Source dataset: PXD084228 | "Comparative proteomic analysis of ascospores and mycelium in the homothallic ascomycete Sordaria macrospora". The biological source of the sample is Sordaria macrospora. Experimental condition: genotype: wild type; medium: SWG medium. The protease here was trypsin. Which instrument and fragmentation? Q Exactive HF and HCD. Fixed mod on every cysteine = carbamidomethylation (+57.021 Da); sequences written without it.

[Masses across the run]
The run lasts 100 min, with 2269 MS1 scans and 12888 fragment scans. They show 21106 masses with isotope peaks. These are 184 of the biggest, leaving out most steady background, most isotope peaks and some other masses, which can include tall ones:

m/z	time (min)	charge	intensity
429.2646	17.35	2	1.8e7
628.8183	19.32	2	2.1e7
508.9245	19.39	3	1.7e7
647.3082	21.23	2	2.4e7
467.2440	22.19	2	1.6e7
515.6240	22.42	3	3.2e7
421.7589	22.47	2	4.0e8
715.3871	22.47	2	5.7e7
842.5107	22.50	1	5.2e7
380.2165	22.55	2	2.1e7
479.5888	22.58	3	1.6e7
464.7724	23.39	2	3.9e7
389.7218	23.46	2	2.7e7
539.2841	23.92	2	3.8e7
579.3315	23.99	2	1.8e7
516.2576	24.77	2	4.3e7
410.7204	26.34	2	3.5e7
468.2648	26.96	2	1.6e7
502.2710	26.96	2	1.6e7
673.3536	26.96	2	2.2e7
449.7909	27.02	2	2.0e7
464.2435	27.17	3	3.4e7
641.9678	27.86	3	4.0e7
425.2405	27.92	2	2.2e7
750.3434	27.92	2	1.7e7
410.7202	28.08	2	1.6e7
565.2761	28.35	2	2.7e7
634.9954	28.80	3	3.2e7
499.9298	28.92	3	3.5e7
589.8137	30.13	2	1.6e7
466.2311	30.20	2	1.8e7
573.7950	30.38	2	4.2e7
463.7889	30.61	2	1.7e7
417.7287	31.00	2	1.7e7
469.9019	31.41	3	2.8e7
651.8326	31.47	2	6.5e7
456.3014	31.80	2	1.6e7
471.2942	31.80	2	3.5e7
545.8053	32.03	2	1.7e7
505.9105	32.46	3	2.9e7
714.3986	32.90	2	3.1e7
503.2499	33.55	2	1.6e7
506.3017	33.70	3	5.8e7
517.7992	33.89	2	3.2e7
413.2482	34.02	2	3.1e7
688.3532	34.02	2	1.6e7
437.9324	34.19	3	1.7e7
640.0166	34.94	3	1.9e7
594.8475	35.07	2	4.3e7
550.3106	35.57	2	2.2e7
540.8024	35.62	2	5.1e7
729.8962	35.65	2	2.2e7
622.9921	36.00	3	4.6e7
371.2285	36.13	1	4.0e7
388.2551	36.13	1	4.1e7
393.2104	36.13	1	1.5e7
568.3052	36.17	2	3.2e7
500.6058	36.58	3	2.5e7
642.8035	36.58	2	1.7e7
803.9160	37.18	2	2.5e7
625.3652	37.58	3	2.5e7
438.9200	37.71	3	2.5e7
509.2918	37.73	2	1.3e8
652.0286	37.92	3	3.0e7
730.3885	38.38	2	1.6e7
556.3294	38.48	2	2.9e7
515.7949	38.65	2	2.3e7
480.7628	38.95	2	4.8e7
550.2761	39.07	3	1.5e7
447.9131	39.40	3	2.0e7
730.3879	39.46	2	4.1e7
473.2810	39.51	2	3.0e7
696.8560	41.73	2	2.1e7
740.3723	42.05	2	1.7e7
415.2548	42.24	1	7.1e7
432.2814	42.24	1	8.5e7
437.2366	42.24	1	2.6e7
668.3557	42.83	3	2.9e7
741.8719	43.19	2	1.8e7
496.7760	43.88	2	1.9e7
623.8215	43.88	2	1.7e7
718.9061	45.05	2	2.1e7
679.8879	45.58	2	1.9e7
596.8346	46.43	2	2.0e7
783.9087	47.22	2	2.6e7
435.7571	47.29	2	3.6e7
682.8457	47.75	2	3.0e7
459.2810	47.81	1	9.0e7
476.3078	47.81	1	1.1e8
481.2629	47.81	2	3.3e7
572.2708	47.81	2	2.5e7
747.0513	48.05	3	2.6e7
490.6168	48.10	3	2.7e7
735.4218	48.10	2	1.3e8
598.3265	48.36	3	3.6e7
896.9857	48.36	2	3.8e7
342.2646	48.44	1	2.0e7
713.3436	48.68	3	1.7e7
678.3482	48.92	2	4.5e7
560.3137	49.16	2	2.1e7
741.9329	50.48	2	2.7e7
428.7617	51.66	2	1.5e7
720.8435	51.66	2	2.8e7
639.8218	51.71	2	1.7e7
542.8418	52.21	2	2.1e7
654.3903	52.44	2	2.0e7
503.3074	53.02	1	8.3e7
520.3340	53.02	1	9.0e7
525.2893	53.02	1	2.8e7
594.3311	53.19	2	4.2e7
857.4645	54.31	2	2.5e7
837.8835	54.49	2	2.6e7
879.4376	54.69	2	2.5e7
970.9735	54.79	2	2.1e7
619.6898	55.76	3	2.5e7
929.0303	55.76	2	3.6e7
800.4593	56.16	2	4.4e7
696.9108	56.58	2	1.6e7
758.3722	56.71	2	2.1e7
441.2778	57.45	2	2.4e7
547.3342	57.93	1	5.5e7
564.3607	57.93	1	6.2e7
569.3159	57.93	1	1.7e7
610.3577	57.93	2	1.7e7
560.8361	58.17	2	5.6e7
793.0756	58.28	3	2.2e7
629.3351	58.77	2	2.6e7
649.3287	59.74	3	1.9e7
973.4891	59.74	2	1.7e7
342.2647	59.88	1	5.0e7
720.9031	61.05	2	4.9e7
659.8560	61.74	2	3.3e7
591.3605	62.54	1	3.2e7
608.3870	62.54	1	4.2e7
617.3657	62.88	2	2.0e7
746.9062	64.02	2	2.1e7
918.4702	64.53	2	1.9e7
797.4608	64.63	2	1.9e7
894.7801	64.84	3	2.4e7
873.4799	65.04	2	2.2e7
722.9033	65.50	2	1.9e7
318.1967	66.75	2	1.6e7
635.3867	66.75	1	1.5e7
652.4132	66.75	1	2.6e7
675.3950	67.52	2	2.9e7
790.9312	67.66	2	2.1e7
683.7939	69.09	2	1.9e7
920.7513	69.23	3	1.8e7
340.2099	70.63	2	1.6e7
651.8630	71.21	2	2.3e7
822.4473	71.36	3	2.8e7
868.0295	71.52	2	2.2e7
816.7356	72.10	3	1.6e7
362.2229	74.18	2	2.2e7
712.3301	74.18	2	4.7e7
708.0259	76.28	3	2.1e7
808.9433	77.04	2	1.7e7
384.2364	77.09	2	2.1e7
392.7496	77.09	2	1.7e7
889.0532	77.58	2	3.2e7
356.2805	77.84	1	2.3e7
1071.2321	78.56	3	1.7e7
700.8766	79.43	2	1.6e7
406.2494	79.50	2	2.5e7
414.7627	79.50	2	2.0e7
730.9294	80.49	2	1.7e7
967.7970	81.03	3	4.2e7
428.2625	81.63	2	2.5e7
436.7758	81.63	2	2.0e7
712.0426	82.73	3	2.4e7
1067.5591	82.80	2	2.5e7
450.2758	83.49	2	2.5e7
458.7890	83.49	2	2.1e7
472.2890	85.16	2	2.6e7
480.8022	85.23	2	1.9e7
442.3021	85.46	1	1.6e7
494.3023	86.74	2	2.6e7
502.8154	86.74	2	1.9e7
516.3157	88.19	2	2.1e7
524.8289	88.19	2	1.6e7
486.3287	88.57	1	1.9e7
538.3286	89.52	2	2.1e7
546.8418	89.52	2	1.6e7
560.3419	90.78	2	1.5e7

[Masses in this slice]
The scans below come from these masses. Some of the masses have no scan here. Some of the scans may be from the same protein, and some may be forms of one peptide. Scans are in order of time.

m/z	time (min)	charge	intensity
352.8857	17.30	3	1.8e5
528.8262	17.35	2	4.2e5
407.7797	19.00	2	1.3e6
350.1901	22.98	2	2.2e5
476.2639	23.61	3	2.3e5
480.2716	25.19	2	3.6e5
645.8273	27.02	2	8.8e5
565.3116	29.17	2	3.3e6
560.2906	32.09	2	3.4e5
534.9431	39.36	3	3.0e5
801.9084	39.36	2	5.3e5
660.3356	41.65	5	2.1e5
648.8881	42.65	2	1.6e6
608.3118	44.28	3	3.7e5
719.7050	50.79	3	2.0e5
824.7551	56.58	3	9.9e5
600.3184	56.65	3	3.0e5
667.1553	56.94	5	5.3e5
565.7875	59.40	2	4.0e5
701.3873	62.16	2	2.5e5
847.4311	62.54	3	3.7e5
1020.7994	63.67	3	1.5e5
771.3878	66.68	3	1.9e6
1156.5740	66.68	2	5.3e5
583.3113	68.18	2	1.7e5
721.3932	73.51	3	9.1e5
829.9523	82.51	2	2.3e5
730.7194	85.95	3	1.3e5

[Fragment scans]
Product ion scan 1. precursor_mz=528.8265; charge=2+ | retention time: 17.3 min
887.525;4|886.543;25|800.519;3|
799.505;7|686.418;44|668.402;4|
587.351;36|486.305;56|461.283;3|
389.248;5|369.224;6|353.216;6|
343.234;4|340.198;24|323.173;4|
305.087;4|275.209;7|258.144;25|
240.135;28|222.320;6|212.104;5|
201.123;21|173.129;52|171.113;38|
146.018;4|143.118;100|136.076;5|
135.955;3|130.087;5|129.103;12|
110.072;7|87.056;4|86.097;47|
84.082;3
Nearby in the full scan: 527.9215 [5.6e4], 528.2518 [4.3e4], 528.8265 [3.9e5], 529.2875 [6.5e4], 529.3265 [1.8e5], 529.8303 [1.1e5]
Proposed peptide: GISIVTPNKK
Match probability: 99%
From: Homoserine dehydrogenase (SMACR_06351, A0A8S8ZYU5)
Explained peaks:
- 143.118: a2
- 486.305: y4
- 173.129: int(IS-CO)
- 86.097: immonium L/I
- 686.418: y6
- 171.113: b2
- 587.351: y5
- 240.135: b3-H2O
- 886.543: y8
- 258.144: b3
- 340.198: int(PNK)
- 201.123: int(IS)
- 129.103: y1-H2O
- 275.209: y2
- 799.505: y7
- 353.216: b4-H2O
- 212.104: int(PN)
- 130.087: y1-NH3
- 389.248: y3
- 87.056: immonium N
- 668.402: b7
- 84.082: immonium K-NH3

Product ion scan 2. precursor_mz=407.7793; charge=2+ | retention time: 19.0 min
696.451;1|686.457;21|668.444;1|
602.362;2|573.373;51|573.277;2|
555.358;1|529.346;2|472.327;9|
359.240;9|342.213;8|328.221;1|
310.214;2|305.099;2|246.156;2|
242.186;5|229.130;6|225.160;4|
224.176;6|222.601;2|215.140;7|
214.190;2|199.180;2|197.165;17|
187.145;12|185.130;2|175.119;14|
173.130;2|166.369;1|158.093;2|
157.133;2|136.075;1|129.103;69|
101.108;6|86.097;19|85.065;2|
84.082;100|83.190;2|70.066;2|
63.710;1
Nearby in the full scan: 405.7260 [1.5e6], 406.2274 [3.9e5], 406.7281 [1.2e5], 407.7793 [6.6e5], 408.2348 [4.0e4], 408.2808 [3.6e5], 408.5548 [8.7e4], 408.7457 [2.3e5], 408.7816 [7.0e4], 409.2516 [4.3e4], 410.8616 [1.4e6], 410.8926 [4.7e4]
Proposed peptide: KLTILAR
Match probability: 99%
From: Homoserine dehydrogenase (SMACR_06351, A0A8S8ZYU5)
Explained peaks:
- 84.082: immonium K-NH3
- 573.373: y5
- 686.457: y6
- 86.097: immonium L/I
- 175.119: y1
- 187.145: int(LT-CO)
- 472.327: y4
- 359.240: y3
- 342.213: y3-NH3
- 215.140: int(LT)
- 229.130: y2-NH3
- 224.176: b2-H2O
- 101.108: a1
- 242.186: b2
- 225.160: b2-NH3
- 157.133: int(LA-CO)
- 185.130: int(LA)
- 310.214: int(LTI-H2O)
- 214.190: a2
- 246.156: y2
- 158.093: y1-NH3
- 668.444: y6-H2O
- 328.221: int(LTI)
- 555.358: y5-H2O

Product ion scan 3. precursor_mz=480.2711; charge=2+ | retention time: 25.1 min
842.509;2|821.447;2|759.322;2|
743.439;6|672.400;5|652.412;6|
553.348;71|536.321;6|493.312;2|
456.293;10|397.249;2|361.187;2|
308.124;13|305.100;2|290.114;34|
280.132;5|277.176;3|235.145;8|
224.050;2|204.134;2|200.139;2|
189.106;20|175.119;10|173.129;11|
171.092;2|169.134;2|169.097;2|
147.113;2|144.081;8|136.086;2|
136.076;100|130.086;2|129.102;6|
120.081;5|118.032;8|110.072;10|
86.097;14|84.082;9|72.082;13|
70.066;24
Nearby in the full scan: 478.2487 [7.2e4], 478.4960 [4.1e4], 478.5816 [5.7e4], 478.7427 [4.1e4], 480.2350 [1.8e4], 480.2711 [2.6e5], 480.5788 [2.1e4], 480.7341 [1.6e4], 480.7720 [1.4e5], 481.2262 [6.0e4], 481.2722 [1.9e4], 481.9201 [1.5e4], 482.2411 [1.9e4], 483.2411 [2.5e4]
Proposed peptide: GSYVPPALR
Match probability: 99%
From: Eukaryotic translation initiation factor 3 subunit G (TIF35, A0A8S8ZI07)
Explained peaks:
- 136.076: immonium Y
- 553.348: y5
- 290.114: b3-H2O
- 70.066: immonium P
- 86.097: immonium L/I
- 72.082: immonium V
- 308.124: b3
- 456.293: y4
- 175.119: y1
- 536.321: y5-NH3
- 652.412: y6
- 280.132: a3
- 277.176: y5(2+)
- 169.097: int(PA)

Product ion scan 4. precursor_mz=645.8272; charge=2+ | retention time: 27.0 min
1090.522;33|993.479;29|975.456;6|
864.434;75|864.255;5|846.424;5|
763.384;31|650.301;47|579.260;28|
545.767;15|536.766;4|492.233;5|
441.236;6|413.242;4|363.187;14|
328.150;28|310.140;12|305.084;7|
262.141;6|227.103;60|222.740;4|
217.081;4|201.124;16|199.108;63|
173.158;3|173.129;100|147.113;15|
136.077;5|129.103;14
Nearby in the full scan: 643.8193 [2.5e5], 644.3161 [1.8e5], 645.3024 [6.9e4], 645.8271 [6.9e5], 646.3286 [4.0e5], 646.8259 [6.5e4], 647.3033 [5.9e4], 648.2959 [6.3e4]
Proposed peptide: SLPETLASETDK
Match probability: 99%
From: Isovaleryl-CoA dehydrogenase (SMACR_05027, A0A8S9A244)
Explained peaks:
- 173.129: a2
- 864.434: y8
- 199.108: int(PE-CO)
- 227.103: int(PE)
- 650.301: y6
- 1090.522: y10
- 763.384: y7
- 993.479: y9
- 328.150: int(PET)
- 579.260: y5
- 201.124: b2
- 545.767: y10(2+)
- 147.113: y1
- 363.187: y3
- 129.103: y1-H2O
- 310.140: int(PET-H2O)
- 262.141: y2
- 975.456: y9-H2O
- 441.236: int(LPET)
- 492.233: y4
- 846.424: y8-H2O
- 536.766: y10-H2O(2+)
- 217.081: int(SE)

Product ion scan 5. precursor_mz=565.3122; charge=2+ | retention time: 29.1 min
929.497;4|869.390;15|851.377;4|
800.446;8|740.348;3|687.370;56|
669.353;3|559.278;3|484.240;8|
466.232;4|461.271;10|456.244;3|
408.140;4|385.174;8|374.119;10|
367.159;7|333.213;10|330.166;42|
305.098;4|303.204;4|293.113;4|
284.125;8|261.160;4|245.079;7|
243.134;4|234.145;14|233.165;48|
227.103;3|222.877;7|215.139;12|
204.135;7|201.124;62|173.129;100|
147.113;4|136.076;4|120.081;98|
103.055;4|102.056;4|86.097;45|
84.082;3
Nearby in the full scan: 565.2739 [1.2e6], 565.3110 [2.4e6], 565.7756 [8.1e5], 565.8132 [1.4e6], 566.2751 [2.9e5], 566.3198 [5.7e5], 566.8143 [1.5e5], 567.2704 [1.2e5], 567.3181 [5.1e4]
Proposed peptide: SLEIPEGTVGK
Match probability: 99%
From: Lincomycin-condensing protein lmbA (SMACR_04456, A0A8S8ZUP2)
Explained peaks:
- 173.129: a2
- 201.124: b2
- 687.370: y7
- 86.097: immonium L/I
- 330.166: b3
- 215.139: int(LE-CO)
- 461.271: y5
- 800.446: y8
- 484.240: int(PEGTV)
- 284.125: int(PEG)
- 385.174: int(PEGT)
- 204.135: y2
- 929.497: y9
- 102.056: immonium E
- 243.134: int(LE)
- 147.113: y1
- 303.204: y3
- 456.244: y9-H2O(2+)
- 227.103: int(PE)
- 669.353: b6
- 84.082: immonium K-NH3

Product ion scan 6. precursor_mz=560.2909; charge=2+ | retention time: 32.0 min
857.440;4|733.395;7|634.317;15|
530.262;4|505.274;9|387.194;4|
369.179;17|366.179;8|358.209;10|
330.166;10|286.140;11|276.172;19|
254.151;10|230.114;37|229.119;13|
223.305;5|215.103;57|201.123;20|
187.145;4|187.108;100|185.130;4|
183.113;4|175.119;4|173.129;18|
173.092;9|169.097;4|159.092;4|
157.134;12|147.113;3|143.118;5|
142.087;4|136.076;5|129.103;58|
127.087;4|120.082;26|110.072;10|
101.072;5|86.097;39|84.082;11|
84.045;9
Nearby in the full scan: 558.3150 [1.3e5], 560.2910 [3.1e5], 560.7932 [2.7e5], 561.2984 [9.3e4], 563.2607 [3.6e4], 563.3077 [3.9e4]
Proposed peptide: DVATVEFKPN
Match probability: 99%
From: Diploid state maintenance protein chpA (SMACR_02818, A0A8S8ZYZ9)
Explained peaks:
- 187.108: a2
- 215.103: b2
- 230.114: y2
- 120.082: immonium F
- 201.123: int(TV)
- 276.172: int(FK)
- 173.129: int(TV-CO)
- 369.179: b4-H2O
- 634.317: y5
- 229.119: int(VE)
- 286.140: b3
- 84.082: immonium K-NH3
- 330.166: int(TVE)
- 358.209: y3
- 505.274: y4
- 84.045: immonium E-H2O
- 173.092: int(AT)
- 733.395: y6
- 387.194: b4
- 183.113: int(TV-H2O)

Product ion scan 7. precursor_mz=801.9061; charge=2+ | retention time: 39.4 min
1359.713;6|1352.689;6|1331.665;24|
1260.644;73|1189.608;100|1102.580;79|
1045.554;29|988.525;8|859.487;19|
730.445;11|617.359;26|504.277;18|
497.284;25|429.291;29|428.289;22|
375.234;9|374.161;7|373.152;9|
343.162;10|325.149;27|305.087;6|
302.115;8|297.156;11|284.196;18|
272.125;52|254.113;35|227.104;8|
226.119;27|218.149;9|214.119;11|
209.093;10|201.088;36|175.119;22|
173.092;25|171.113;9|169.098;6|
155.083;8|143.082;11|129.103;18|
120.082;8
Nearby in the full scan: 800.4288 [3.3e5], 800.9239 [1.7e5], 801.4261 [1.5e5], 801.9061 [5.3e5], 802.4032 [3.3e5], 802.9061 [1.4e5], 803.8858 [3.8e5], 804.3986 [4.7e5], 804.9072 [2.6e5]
Proposed peptide: EAAAASGGEEILETVR
Match probability: 99%
From: Diploid state maintenance protein chpA (SMACR_02818, A0A8S8ZYZ9)
Explained peaks:
- 1189.608: y11
- 1102.580: y10
- 1260.644: y12
- 272.125: b3
- 201.088: b2
- 254.113: b3-H2O
- 1045.554: y9
- 325.149: b4-H2O
- 617.359: y5
- 173.092: a2
- 175.119: y1
- 859.487: y7
- 504.277: y4
- 143.082: int(AA)
- 214.119: int(AAA)
- 730.445: y6
- 343.162: b4
- 375.234: y3
- 988.525: y8

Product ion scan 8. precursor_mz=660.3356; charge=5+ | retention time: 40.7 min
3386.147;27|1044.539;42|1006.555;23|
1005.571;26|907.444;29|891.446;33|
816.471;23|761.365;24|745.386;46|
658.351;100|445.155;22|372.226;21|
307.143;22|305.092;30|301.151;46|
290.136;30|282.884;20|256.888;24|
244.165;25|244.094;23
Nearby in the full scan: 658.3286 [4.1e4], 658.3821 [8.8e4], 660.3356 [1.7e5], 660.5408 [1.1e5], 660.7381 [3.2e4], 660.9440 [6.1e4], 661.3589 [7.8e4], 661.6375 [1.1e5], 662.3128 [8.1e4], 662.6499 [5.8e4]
Proposed peptide: no peptide assigned

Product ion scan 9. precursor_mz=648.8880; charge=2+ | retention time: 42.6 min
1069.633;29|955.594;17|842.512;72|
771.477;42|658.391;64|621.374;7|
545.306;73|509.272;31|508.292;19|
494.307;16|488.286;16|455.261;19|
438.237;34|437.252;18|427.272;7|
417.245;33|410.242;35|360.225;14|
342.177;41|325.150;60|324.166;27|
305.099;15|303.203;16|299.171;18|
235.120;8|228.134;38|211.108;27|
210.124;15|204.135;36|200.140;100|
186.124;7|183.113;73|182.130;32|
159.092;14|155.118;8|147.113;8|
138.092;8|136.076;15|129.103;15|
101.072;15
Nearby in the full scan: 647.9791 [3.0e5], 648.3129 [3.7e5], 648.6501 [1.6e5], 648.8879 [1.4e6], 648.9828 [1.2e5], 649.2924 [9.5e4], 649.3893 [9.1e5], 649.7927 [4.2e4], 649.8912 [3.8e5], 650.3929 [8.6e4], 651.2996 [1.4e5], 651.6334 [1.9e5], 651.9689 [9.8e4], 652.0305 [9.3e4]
Proposed peptide: QVNIAIIGAGGVGK
Match probability: 99%
From: Homoserine dehydrogenase (SMACR_06351, A0A8S8ZYU5)
Explained peaks:
- 200.140: a2
- 545.306: y7
- 842.512: y10
- 658.391: y8
- 325.150: b3-NH3
- 771.477: y9
- 342.177: b3
- 228.134: b2
- 204.135: y2
- 438.237: b4-NH3
- 417.245: y5
- 509.272: b5-NH3
- 1069.633: y12
- 211.108: b2-NH3
- 324.166: b3-H2O
- 455.261: b4
- 508.292: b5-H2O
- 437.252: b4-H2O
- 299.171: int(NIA)
- 955.594: y11
- 488.286: y6
- 303.203: y3
- 210.124: b2-H2O
- 101.072: a1
- 129.103: y1-H2O
- 360.225: y4
- 147.113: y1
- 186.124: y2-H2O
- 621.374: b6-H2O

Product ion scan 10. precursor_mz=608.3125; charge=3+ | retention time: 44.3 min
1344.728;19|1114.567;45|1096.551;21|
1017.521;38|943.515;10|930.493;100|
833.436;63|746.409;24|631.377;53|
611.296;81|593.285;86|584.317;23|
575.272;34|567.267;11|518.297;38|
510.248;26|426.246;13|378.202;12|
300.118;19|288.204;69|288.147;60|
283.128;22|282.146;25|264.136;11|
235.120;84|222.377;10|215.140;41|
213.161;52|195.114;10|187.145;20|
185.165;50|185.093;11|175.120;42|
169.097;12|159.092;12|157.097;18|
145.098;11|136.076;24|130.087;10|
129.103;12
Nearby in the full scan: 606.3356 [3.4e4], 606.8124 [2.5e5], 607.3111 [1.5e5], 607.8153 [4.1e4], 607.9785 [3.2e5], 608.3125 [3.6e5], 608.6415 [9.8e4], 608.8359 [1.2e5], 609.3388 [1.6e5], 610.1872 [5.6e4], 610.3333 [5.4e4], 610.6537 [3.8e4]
Proposed peptide: HPAGFTPPSPSDLTELR picked at isotope +1
Match probability: 99%
From: Isovaleryl-CoA dehydrogenase (SMACR_05027, A0A8S9A244)
Explained peaks:
- 930.493: y8
- 593.285: b6-H2O
- 235.120: b2
- 611.296: b6
- 288.204: y2
- 833.436: y7
- 288.147: b3-H2O
- 631.377: y5
- 1114.567: y10
- 175.120: y1
- 215.140: int(LT)
- 518.297: y4
- 1017.521: y9
- 510.248: b5
- 282.146: int(PPS)
- 746.409: y6
- 1096.551: y10-H2O
- 187.145: int(LT-CO)
- 300.118: int(PSD)
- 157.097: int(PS-CO)
- 169.097: int(PA)
- 264.136: int(PPS-H2O)
- 185.093: int(PS)
- 195.114: int(PP)

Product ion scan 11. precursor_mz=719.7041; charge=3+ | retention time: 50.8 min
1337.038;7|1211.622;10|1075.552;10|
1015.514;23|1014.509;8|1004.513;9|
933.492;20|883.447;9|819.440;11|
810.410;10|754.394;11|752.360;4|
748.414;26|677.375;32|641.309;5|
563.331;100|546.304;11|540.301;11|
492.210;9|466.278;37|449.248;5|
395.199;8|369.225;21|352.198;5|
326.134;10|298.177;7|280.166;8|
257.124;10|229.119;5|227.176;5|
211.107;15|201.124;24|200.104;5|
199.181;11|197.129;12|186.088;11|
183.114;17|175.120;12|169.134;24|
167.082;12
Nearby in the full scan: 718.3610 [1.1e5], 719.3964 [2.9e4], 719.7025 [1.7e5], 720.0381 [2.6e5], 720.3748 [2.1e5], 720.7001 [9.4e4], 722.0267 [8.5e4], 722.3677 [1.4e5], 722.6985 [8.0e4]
Proposed peptide: EVDPSLLEAQAANAANPPPPR
Match probability: 99%
From: Diploid state maintenance protein chpA (SMACR_02818, A0A8S8ZYZ9)
Explained peaks:
- 563.331: y5
- 466.278: y4
- 677.375: y6
- 748.414: y7
- 201.124: a2
- 369.225: y3
- 933.492: y9
- 211.107: b2-H2O
- 175.120: y1
- 186.088: int(AN)
- 546.304: y5-NH3
- 199.181: int(LL-CO)
- 754.394: b7
- 819.440: y8
- 540.301: int(PSLLE)
- 326.134: b3-H2O
- 257.124: int(AAN)
- 1075.552: y11
- 883.447: b8
- 1004.513: y10
- 1014.509: y20(2+)
- 280.166: int(PSL-H2O)
- 298.177: int(PSL)
- 449.248: y4-NH3
- 352.198: y3-NH3
- 200.104: int(AQ)
- 227.176: int(LL)
- 641.309: b6
- 229.119: b2

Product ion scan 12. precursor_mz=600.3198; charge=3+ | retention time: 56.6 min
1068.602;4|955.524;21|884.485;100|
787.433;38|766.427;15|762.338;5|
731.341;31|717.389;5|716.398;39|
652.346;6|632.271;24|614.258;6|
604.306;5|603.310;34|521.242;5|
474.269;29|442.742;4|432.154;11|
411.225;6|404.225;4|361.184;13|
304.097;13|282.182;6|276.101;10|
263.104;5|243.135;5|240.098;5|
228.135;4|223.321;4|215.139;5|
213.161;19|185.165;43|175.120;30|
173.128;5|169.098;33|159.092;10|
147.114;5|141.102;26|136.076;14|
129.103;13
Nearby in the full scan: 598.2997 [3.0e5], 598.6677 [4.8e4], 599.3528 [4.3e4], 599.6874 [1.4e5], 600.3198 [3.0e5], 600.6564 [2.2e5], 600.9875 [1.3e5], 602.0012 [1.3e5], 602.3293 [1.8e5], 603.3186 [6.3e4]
Proposed peptide: [Carbamyl]-VTMEQVLAPAIELGER
Match probability: 80%
From: Lincomycin-condensing protein lmbA (SMACR_04456, A0A8S8ZUP2), if the peptide is right
Explained peaks:
- 884.485: y8
- 185.165: int(VL-CO)
- 716.398: y6
- 787.433: y7
- 603.310: y5
- 169.098: int(AP)
- 731.341: b6
- 175.120: y1
- 474.269: y4
- 141.102: int(AP-CO)
- 632.271: b5
- 955.524: y9
- 213.161: int(VL)
- 361.184: y3
- 282.182: int(LAP)
- 614.258: b5-H2O
- 411.225: int(PAIE)
- 215.139: int(IE-CO)
- 243.135: int(IE)
- 228.135: int(QV)
- 1068.602: y10
- 442.742: y8(2+)

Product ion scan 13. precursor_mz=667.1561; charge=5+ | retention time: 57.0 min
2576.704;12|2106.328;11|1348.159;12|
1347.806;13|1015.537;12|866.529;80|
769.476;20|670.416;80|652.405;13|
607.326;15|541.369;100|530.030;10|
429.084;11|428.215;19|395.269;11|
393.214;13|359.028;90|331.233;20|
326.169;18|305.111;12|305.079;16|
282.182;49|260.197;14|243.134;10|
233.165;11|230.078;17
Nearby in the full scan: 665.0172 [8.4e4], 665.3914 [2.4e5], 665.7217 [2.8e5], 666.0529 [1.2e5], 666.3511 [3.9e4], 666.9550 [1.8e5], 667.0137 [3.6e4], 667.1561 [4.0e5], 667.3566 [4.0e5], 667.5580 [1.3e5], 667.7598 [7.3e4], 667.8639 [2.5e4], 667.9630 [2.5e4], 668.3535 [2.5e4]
Proposed peptide: VVNDLGGHLELADLQHHLETGSEPVEPIALK picked at isotope +1
Match probability: 60%
From: Lincomycin-condensing protein lmbA (SMACR_04456, A0A8S8ZUP2), if the peptide is right
Explained peaks:
- 541.369: y5
- 866.529: y8
- 670.416: y6
- 282.182: int(PIA)
- 331.233: y3
- 769.476: y7
- 428.215: b4
- 326.169: int(EPV)
- 230.078: int(ND)
- 260.197: y2
- 652.405: y6-H2O
- 243.134: int(LE)

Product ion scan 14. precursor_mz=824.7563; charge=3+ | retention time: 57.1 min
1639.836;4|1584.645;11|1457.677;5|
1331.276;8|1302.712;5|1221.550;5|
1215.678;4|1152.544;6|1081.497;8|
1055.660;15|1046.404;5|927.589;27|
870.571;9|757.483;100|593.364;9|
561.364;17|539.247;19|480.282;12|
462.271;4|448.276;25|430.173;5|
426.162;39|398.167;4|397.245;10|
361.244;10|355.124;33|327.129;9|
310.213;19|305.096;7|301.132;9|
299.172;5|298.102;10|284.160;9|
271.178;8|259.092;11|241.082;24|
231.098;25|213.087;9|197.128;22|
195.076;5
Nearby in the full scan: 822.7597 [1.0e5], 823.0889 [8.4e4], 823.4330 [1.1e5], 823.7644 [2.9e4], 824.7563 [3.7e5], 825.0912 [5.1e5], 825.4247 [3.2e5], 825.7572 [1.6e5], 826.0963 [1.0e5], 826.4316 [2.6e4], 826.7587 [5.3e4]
Proposed peptide: EEGGALLYHEASCGAGLPVISTIK
Match probability: 90%
From: Homoserine dehydrogenase (SMACR_06351, A0A8S8ZYU5)
Explained peaks:
- 757.483: y7
- 426.162: b5-H2O
- 355.124: b4-H2O
- 927.589: y9
- 231.098: a2
- 448.276: y4
- 241.082: b2-H2O
- 197.128: int(PV)
- 310.213: int(LPV)
- 539.247: b6-H2O
- 561.364: y5
- 1055.660: y11
- 259.092: b2
- 298.102: b3-H2O
- 361.244: y3
- 397.245: int(PVIS)
- 870.571: y8
- 301.132: int(YH)
- 1081.497: b10-H2O
- 1152.544: b11-H2O
- 430.173: int(YHE)
- 1302.712: y13
- 299.172: int(GGAL)
- 1215.678: y12
- 1639.836: y16

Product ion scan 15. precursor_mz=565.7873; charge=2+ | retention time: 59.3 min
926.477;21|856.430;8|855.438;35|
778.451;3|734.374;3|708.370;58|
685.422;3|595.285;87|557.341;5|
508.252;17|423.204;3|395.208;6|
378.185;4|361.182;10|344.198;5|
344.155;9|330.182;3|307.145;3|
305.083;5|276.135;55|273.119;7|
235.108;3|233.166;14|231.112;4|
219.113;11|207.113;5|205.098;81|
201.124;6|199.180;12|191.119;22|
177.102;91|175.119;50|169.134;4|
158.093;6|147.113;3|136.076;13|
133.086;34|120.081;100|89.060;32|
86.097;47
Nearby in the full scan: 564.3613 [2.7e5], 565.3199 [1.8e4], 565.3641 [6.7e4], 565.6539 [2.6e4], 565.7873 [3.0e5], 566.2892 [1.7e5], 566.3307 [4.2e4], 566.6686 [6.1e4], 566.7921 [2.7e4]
Proposed peptide: GFAFISFADR
Match probability: 99%
From: Eukaryotic translation initiation factor 3 subunit G (TIF35, A0A8S8ZI07)
Explained peaks:
- 120.081: immonium F
- 177.102: a2
- 595.285: y5
- 205.098: b2
- 708.370: y6
- 276.135: b3
- 175.119: y1
- 86.097: immonium L/I
- 855.438: y7
- 191.119: int(FA-CO)
- 926.477: y8
- 508.252: y4
- 219.113: int(FA)
- 361.182: y3
- 344.155: y3-NH3
- 273.119: y2-NH3
- 201.124: int(IS)
- 395.208: a4
- 158.093: y1-NH3
- 207.113: int(SF-CO)
- 235.108: int(SF)
- 423.204: b4

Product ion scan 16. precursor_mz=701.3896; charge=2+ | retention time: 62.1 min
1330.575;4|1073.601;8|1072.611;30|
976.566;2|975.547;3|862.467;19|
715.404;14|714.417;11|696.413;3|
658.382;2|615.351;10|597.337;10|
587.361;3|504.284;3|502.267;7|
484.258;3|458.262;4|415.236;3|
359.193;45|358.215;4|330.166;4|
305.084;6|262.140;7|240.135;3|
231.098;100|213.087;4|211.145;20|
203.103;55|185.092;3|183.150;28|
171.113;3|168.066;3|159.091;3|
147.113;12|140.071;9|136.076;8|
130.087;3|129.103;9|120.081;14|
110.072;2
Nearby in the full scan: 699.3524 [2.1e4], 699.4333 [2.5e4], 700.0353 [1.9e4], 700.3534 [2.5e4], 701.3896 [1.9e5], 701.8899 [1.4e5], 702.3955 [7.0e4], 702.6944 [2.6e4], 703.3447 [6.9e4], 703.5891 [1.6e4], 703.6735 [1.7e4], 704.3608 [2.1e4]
Proposed peptide: TEVPLFGSIVPDK
Match probability: 99%
From: Diploid state maintenance protein chpA (SMACR_02818, A0A8S8ZYZ9)
Explained peaks:
- 231.098: b2
- 203.103: a2
- 359.193: y3
- 1072.611: y10
- 183.150: int(PL-CO)
- 211.145: int(PL)
- 862.467: y8
- 120.081: immonium F
- 715.404: y7
- 147.113: y1
- 615.351: int(PLFGSI)
- 129.103: y1-H2O
- 262.140: y2
- 502.267: int(PLFGS)
- 458.262: y4
- 358.215: int(PLF)
- 330.166: b3
- 213.087: b2-H2O
- 415.236: int(PLFG)
- 975.547: y9
- 130.087: y1-NH3
- 658.382: y6

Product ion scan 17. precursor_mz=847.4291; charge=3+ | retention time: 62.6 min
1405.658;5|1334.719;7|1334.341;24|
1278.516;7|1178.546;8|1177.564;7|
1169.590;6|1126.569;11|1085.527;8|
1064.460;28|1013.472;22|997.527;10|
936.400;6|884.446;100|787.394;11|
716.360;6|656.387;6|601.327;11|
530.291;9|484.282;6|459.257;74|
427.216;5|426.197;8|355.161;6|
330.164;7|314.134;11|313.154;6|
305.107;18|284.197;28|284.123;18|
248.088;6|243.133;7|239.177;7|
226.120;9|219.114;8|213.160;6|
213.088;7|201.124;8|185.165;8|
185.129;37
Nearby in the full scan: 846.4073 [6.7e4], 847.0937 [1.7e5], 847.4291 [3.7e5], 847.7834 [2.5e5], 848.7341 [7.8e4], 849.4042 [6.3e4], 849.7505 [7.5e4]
Proposed peptide: ALVSSGASTGAHEAVELRDNDQRR picked at isotope +1
Match probability: 30%
Other candidates: ALVSSGASTGAHEAVELRDN[Deamidated]DQRR (prob. 5%)
From: Enolase (SMACR_06842, A0A8S8ZMS1), if the peptide is right
Explained peaks for the first candidate:
- 884.446: b11-H2O
- 185.129: b2
- 284.197: b3

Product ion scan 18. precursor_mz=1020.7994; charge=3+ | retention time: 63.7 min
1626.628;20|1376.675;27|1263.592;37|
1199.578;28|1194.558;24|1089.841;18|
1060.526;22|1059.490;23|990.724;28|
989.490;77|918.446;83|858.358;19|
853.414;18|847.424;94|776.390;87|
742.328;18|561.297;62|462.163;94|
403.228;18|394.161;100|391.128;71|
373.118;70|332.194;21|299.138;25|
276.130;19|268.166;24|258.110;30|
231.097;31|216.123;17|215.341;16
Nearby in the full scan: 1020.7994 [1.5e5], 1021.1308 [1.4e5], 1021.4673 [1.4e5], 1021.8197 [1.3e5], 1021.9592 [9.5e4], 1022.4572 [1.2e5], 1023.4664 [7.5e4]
Proposed peptide: [Carbamyl]-DTMAPIGEAGAAADAAASAADEAAAASQGTAGAGK
Match probability: 40%
From: Eukaryotic translation initiation factor 3 subunit G (TIF35, A0A8S8ZI07), if the peptide is right
Explained peaks:
- 847.424: y10
- 462.163: b4
- 776.390: y9
- 918.446: y11
- 989.490: y12
- 391.128: b3
- 373.118: b3-H2O
- 561.297: y7
- 268.166: int(PIG)
- 1060.526: y13
- 332.194: y4
- 858.358: b8
- 403.228: y5

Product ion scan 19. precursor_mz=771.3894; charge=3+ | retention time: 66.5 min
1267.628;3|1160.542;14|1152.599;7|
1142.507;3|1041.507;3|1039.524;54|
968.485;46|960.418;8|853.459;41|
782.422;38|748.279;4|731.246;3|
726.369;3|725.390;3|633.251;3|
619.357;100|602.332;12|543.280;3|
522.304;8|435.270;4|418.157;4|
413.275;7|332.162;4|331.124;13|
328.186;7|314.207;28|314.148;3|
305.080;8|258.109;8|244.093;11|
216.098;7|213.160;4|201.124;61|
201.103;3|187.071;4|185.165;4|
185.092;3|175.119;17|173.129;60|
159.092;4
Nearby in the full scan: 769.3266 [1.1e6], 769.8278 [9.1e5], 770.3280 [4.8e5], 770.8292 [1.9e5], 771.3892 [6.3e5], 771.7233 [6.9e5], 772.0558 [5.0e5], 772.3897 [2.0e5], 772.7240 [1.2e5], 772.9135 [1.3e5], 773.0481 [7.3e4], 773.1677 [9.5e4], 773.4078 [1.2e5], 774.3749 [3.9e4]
Proposed peptide: TVLVDNTSSQDIADAYPSFLR
Match probability: 99%
From: Homoserine dehydrogenase (SMACR_06351, A0A8S8ZYU5)
Explained peaks:
- 619.357: y5
- 201.124: b2
- 173.129: a2
- 1039.524: y9
- 968.485: y8
- 853.459: y7
- 782.422: y6
- 314.207: b3
- 175.119: y1
- 1160.542: b11
- 331.124: int(DNT)
- 602.332: y5-NH3
- 244.093: int(QD)
- 258.109: int(ADA)
- 522.304: y4
- 328.186: int(LVD)
- 413.275: b4
- 1152.599: y10
- 216.098: int(NT)
- 418.157: int(DNTS)
- 185.165: int(VL-CO)
- 187.071: int(AD)
- 213.160: int(VL)
- 435.270: y3
- 332.162: int(AYP)
- 1267.628: y11
- 185.092: int(PS)
- 726.369: b7-NH3
- 725.390: b7-H2O

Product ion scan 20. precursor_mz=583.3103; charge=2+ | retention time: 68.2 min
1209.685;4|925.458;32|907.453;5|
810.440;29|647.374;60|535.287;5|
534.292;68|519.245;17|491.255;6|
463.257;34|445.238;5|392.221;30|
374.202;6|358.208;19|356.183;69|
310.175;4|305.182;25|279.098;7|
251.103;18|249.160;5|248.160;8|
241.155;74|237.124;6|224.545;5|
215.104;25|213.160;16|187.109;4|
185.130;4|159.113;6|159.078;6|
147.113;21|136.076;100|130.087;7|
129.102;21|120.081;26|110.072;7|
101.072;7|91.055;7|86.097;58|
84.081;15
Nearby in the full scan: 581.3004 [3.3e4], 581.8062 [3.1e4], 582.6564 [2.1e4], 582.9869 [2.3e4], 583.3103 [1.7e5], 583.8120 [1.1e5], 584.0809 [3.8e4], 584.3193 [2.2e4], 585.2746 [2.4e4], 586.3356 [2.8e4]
Proposed peptide: [Formyl]-LVDYLAASGTK
Match probability: 85%
From: Homoserine dehydrogenase (SMACR_06351, A0A8S8ZYU5)
Explained peaks:
- 136.076: immonium Y
- 241.155: b2
- 356.183: b3
- 534.292: y6
- 647.374: y7
- 86.097: immonium L/I
- 463.257: y5
- 925.458: y9
- 392.221: y4
- 810.440: y8
- 215.104: int(VD)
- 305.182: y3
- 147.113: y1
- 129.102: y1-H2O
- 251.103: int(DY-CO)
- 519.245: b4
- 213.160: a2
- 84.081: immonium K-NH3
- 248.160: y2
- 130.087: y1-NH3
- 279.098: int(DY)
- 374.202: y4-H2O
- 491.255: a4
- 159.078: int(AS)
- 907.453: y9-H2O
- 445.238: y5-H2O
- 185.130: int(LA)
- 187.109: int(VD-CO)

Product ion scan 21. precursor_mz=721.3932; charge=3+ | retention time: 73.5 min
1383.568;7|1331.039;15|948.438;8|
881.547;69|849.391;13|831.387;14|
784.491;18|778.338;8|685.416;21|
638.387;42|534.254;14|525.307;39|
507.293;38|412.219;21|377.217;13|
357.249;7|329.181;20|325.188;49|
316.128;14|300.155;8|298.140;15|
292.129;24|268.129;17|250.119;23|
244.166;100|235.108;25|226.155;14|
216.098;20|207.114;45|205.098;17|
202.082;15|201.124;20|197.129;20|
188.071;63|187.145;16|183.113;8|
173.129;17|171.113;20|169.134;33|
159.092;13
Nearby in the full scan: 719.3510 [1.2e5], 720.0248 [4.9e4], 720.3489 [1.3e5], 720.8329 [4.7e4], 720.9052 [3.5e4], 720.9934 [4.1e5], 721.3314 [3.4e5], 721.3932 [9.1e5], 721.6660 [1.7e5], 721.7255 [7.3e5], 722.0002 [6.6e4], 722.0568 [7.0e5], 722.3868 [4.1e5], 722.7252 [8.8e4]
Proposed peptide: YAGLEVESPTSFPVQSLIPK
Match probability: 90%
From: Homoserine dehydrogenase (SMACR_06351, A0A8S8ZYU5)
Explained peaks:
- 244.166: y2
- 881.547: y8
- 325.188: int(PVQ)
- 207.114: a2
- 638.387: int(PVQSLI)
- 235.108: b2
- 292.129: b3
- 685.416: y6
- 412.219: int(PVQS)
- 329.181: int(QSL)
- 784.491: y7
- 534.254: b5
- 226.155: y2-H2O
- 831.387: b8-H2O
- 849.391: b8
- 300.155: int(GLE)
- 357.249: y3

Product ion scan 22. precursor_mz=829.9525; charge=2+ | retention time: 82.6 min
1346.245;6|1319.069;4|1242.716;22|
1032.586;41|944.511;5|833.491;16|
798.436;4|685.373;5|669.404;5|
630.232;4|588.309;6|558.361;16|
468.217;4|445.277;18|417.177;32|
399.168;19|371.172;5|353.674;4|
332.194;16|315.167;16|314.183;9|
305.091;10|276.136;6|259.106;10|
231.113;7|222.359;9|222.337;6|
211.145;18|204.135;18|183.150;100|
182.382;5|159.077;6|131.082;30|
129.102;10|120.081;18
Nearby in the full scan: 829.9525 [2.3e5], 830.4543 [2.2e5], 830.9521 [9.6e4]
Proposed peptide: [Gln->pyro-Glu]-QFGTPIAQFQLLQGK
Match probability: 99%
From: Isovaleryl-CoA dehydrogenase (SMACR_05027, A0A8S9A244)
Explained peaks:
- 183.150: int(PI-CO)
- 1032.586: y9
- 417.177: b4
- 131.082: int(GT-CO)
- 1242.716: y11
- 399.168: b4-H2O
- 120.081: immonium F
- 204.135: y2
- 445.277: y4
- 211.145: int(PI)
- 332.194: y3
- 833.491: y7
- 315.167: y3-NH3
- 558.361: y5
- 129.102: y1-H2O
- 259.106: b2
- 314.183: y3-H2O
- 231.113: a2
- 159.077: int(GT)
- 276.136: int(QF)
- 944.511: y8-NH3
- 669.404: y6-NH3

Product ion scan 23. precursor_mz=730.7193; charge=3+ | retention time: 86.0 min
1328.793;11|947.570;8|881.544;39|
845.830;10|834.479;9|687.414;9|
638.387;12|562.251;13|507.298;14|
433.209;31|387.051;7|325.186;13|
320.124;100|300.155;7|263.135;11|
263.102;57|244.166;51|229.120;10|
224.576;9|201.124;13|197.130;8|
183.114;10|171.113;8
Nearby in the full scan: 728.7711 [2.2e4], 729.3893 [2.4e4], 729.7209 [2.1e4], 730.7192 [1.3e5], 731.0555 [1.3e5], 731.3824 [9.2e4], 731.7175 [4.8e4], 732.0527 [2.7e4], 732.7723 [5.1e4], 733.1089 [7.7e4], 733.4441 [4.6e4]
Proposed peptide: [Formyl]-YAGLEVESPTSFPVQSLIPK
Match probability: 40%
From: Homoserine dehydrogenase (SMACR_06351, A0A8S8ZYU5), if the peptide is right
Explained peaks:
- 320.124: b3
- 263.102: b2
- 244.166: y2
- 881.544: y8
- 433.209: b4
- 562.251: b5
- 201.124: int(SL)
- 325.186: int(PVQ)
- 638.387: int(PVQSLI)
- 183.114: int(SL-H2O)
- 229.120: int(EV)
- 197.130: int(PV)
- 171.113: int(GL)
- 300.155: int(GLE)

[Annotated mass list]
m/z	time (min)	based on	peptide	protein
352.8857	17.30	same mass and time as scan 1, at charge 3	GISIVTPNKK	Homoserine dehydrogenase (A0A8S8ZYU5)
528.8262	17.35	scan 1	GISIVTPNKK	Homoserine dehydrogenase (A0A8S8ZYU5)
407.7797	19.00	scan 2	KLTILAR	Homoserine dehydrogenase (A0A8S8ZYU5)
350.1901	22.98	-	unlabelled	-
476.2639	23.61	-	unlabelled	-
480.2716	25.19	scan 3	GSYVPPALR	TIF35
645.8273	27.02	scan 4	SLPETLASETDK	Isovaleryl-CoA dehydrogenase (A0A8S9A244)
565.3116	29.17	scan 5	SLEIPEGTVGK	Lincomycin-condensing protein lmbA (A0A8S8ZUP2)
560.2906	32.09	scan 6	DVATVEFKPN	Diploid state maintenance protein chpA (A0A8S8ZYZ9)
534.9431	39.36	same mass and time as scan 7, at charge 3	EAAAASGGEEILETVR	Diploid state maintenance protein chpA (A0A8S8ZYZ9)
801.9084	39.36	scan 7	EAAAASGGEEILETVR	Diploid state maintenance protein chpA (A0A8S8ZYZ9)
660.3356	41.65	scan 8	unlabelled	-
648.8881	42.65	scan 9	QVNIAIIGAGGVGK	Homoserine dehydrogenase (A0A8S8ZYU5)
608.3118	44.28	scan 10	HPAGFTPPSPSDLTELR picked at isotope +1	Isovaleryl-CoA dehydrogenase (A0A8S9A244)
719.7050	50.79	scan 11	EVDPSLLEAQAANAANPPPPR	Diploid state maintenance protein chpA (A0A8S8ZYZ9)
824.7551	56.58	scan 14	EEGGALLYHEASCGAGLPVISTIK	Homoserine dehydrogenase (A0A8S8ZYU5)
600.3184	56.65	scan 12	[Carbamyl]-VTMEQVLAPAIELGER (uncertain)	Lincomycin-condensing protein lmbA (A0A8S8ZUP2), if the peptide is right
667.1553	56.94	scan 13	VVNDLGGHLELADLQHHLETGSEPVEPIALK picked at isotope +1 (uncertain)	Lincomycin-condensing protein lmbA (A0A8S8ZUP2), if the peptide is right
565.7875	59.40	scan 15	GFAFISFADR	TIF35
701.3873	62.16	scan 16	TEVPLFGSIVPDK	Diploid state maintenance protein chpA (A0A8S8ZYZ9)
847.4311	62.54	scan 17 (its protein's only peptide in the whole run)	ALVSSGASTGAHEAVELRDNDQRR picked at isotope +1 (only a guess)	Enolase (A0A8S8ZMS1), if the peptide is right (rests on one peptide)
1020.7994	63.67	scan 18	[Carbamyl]-DTMAPIGEAGAAADAAASAADEAAAASQGTAGAGK (only a guess)	TIF35, if the peptide is right
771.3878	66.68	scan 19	TVLVDNTSSQDIADAYPSFLR	Homoserine dehydrogenase (A0A8S8ZYU5)
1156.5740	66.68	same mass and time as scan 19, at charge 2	TVLVDNTSSQDIADAYPSFLR	Homoserine dehydrogenase (A0A8S8ZYU5)
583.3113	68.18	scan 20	[Formyl]-LVDYLAASGTK	Homoserine dehydrogenase (A0A8S8ZYU5)
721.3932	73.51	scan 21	YAGLEVESPTSFPVQSLIPK	Homoserine dehydrogenase (A0A8S8ZYU5)
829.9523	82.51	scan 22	[Gln->pyro-Glu]-QFGTPIAQFQLLQGK	Isovaleryl-CoA dehydrogenase (A0A8S9A244)
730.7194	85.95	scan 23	[Formyl]-YAGLEVESPTSFPVQSLIPK (only a guess)	Homoserine dehydrogenase (A0A8S8ZYU5), if the peptide is right

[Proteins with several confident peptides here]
- Scans 1, 2, 9, 14, 19, 20 and 21: 7 peptides of Homoserine dehydrogenase (SMACR_06351, A0A8S8ZYU5). These scans cover residues 6-19, 80-111, 113-122, 139-162 and 229-255 of its 354 residues. Scan 23 may belong here too.
- Scans 3 and 15: 2 peptides of Eukaryotic translation initiation factor 3 subunit G (TIF35, A0A8S8ZI07). These scans cover residues 186-194 and 259-268 of its 297 residues. Scan 18 may belong here too.
- Scans 4, 10 and 22: 3 peptides of Isovaleryl-CoA dehydrogenase (SMACR_05027, A0A8S9A244). These scans cover residues 74-90, 100-111 and 355-369 of its 473 residues.
- Scans 6, 7, 11 and 16: 4 peptides of Diploid state maintenance protein chpA (SMACR_02818, A0A8S8ZYZ9). These scans cover residues 76-96, 200-215, 237-246 and 264-276 of its 321 residues.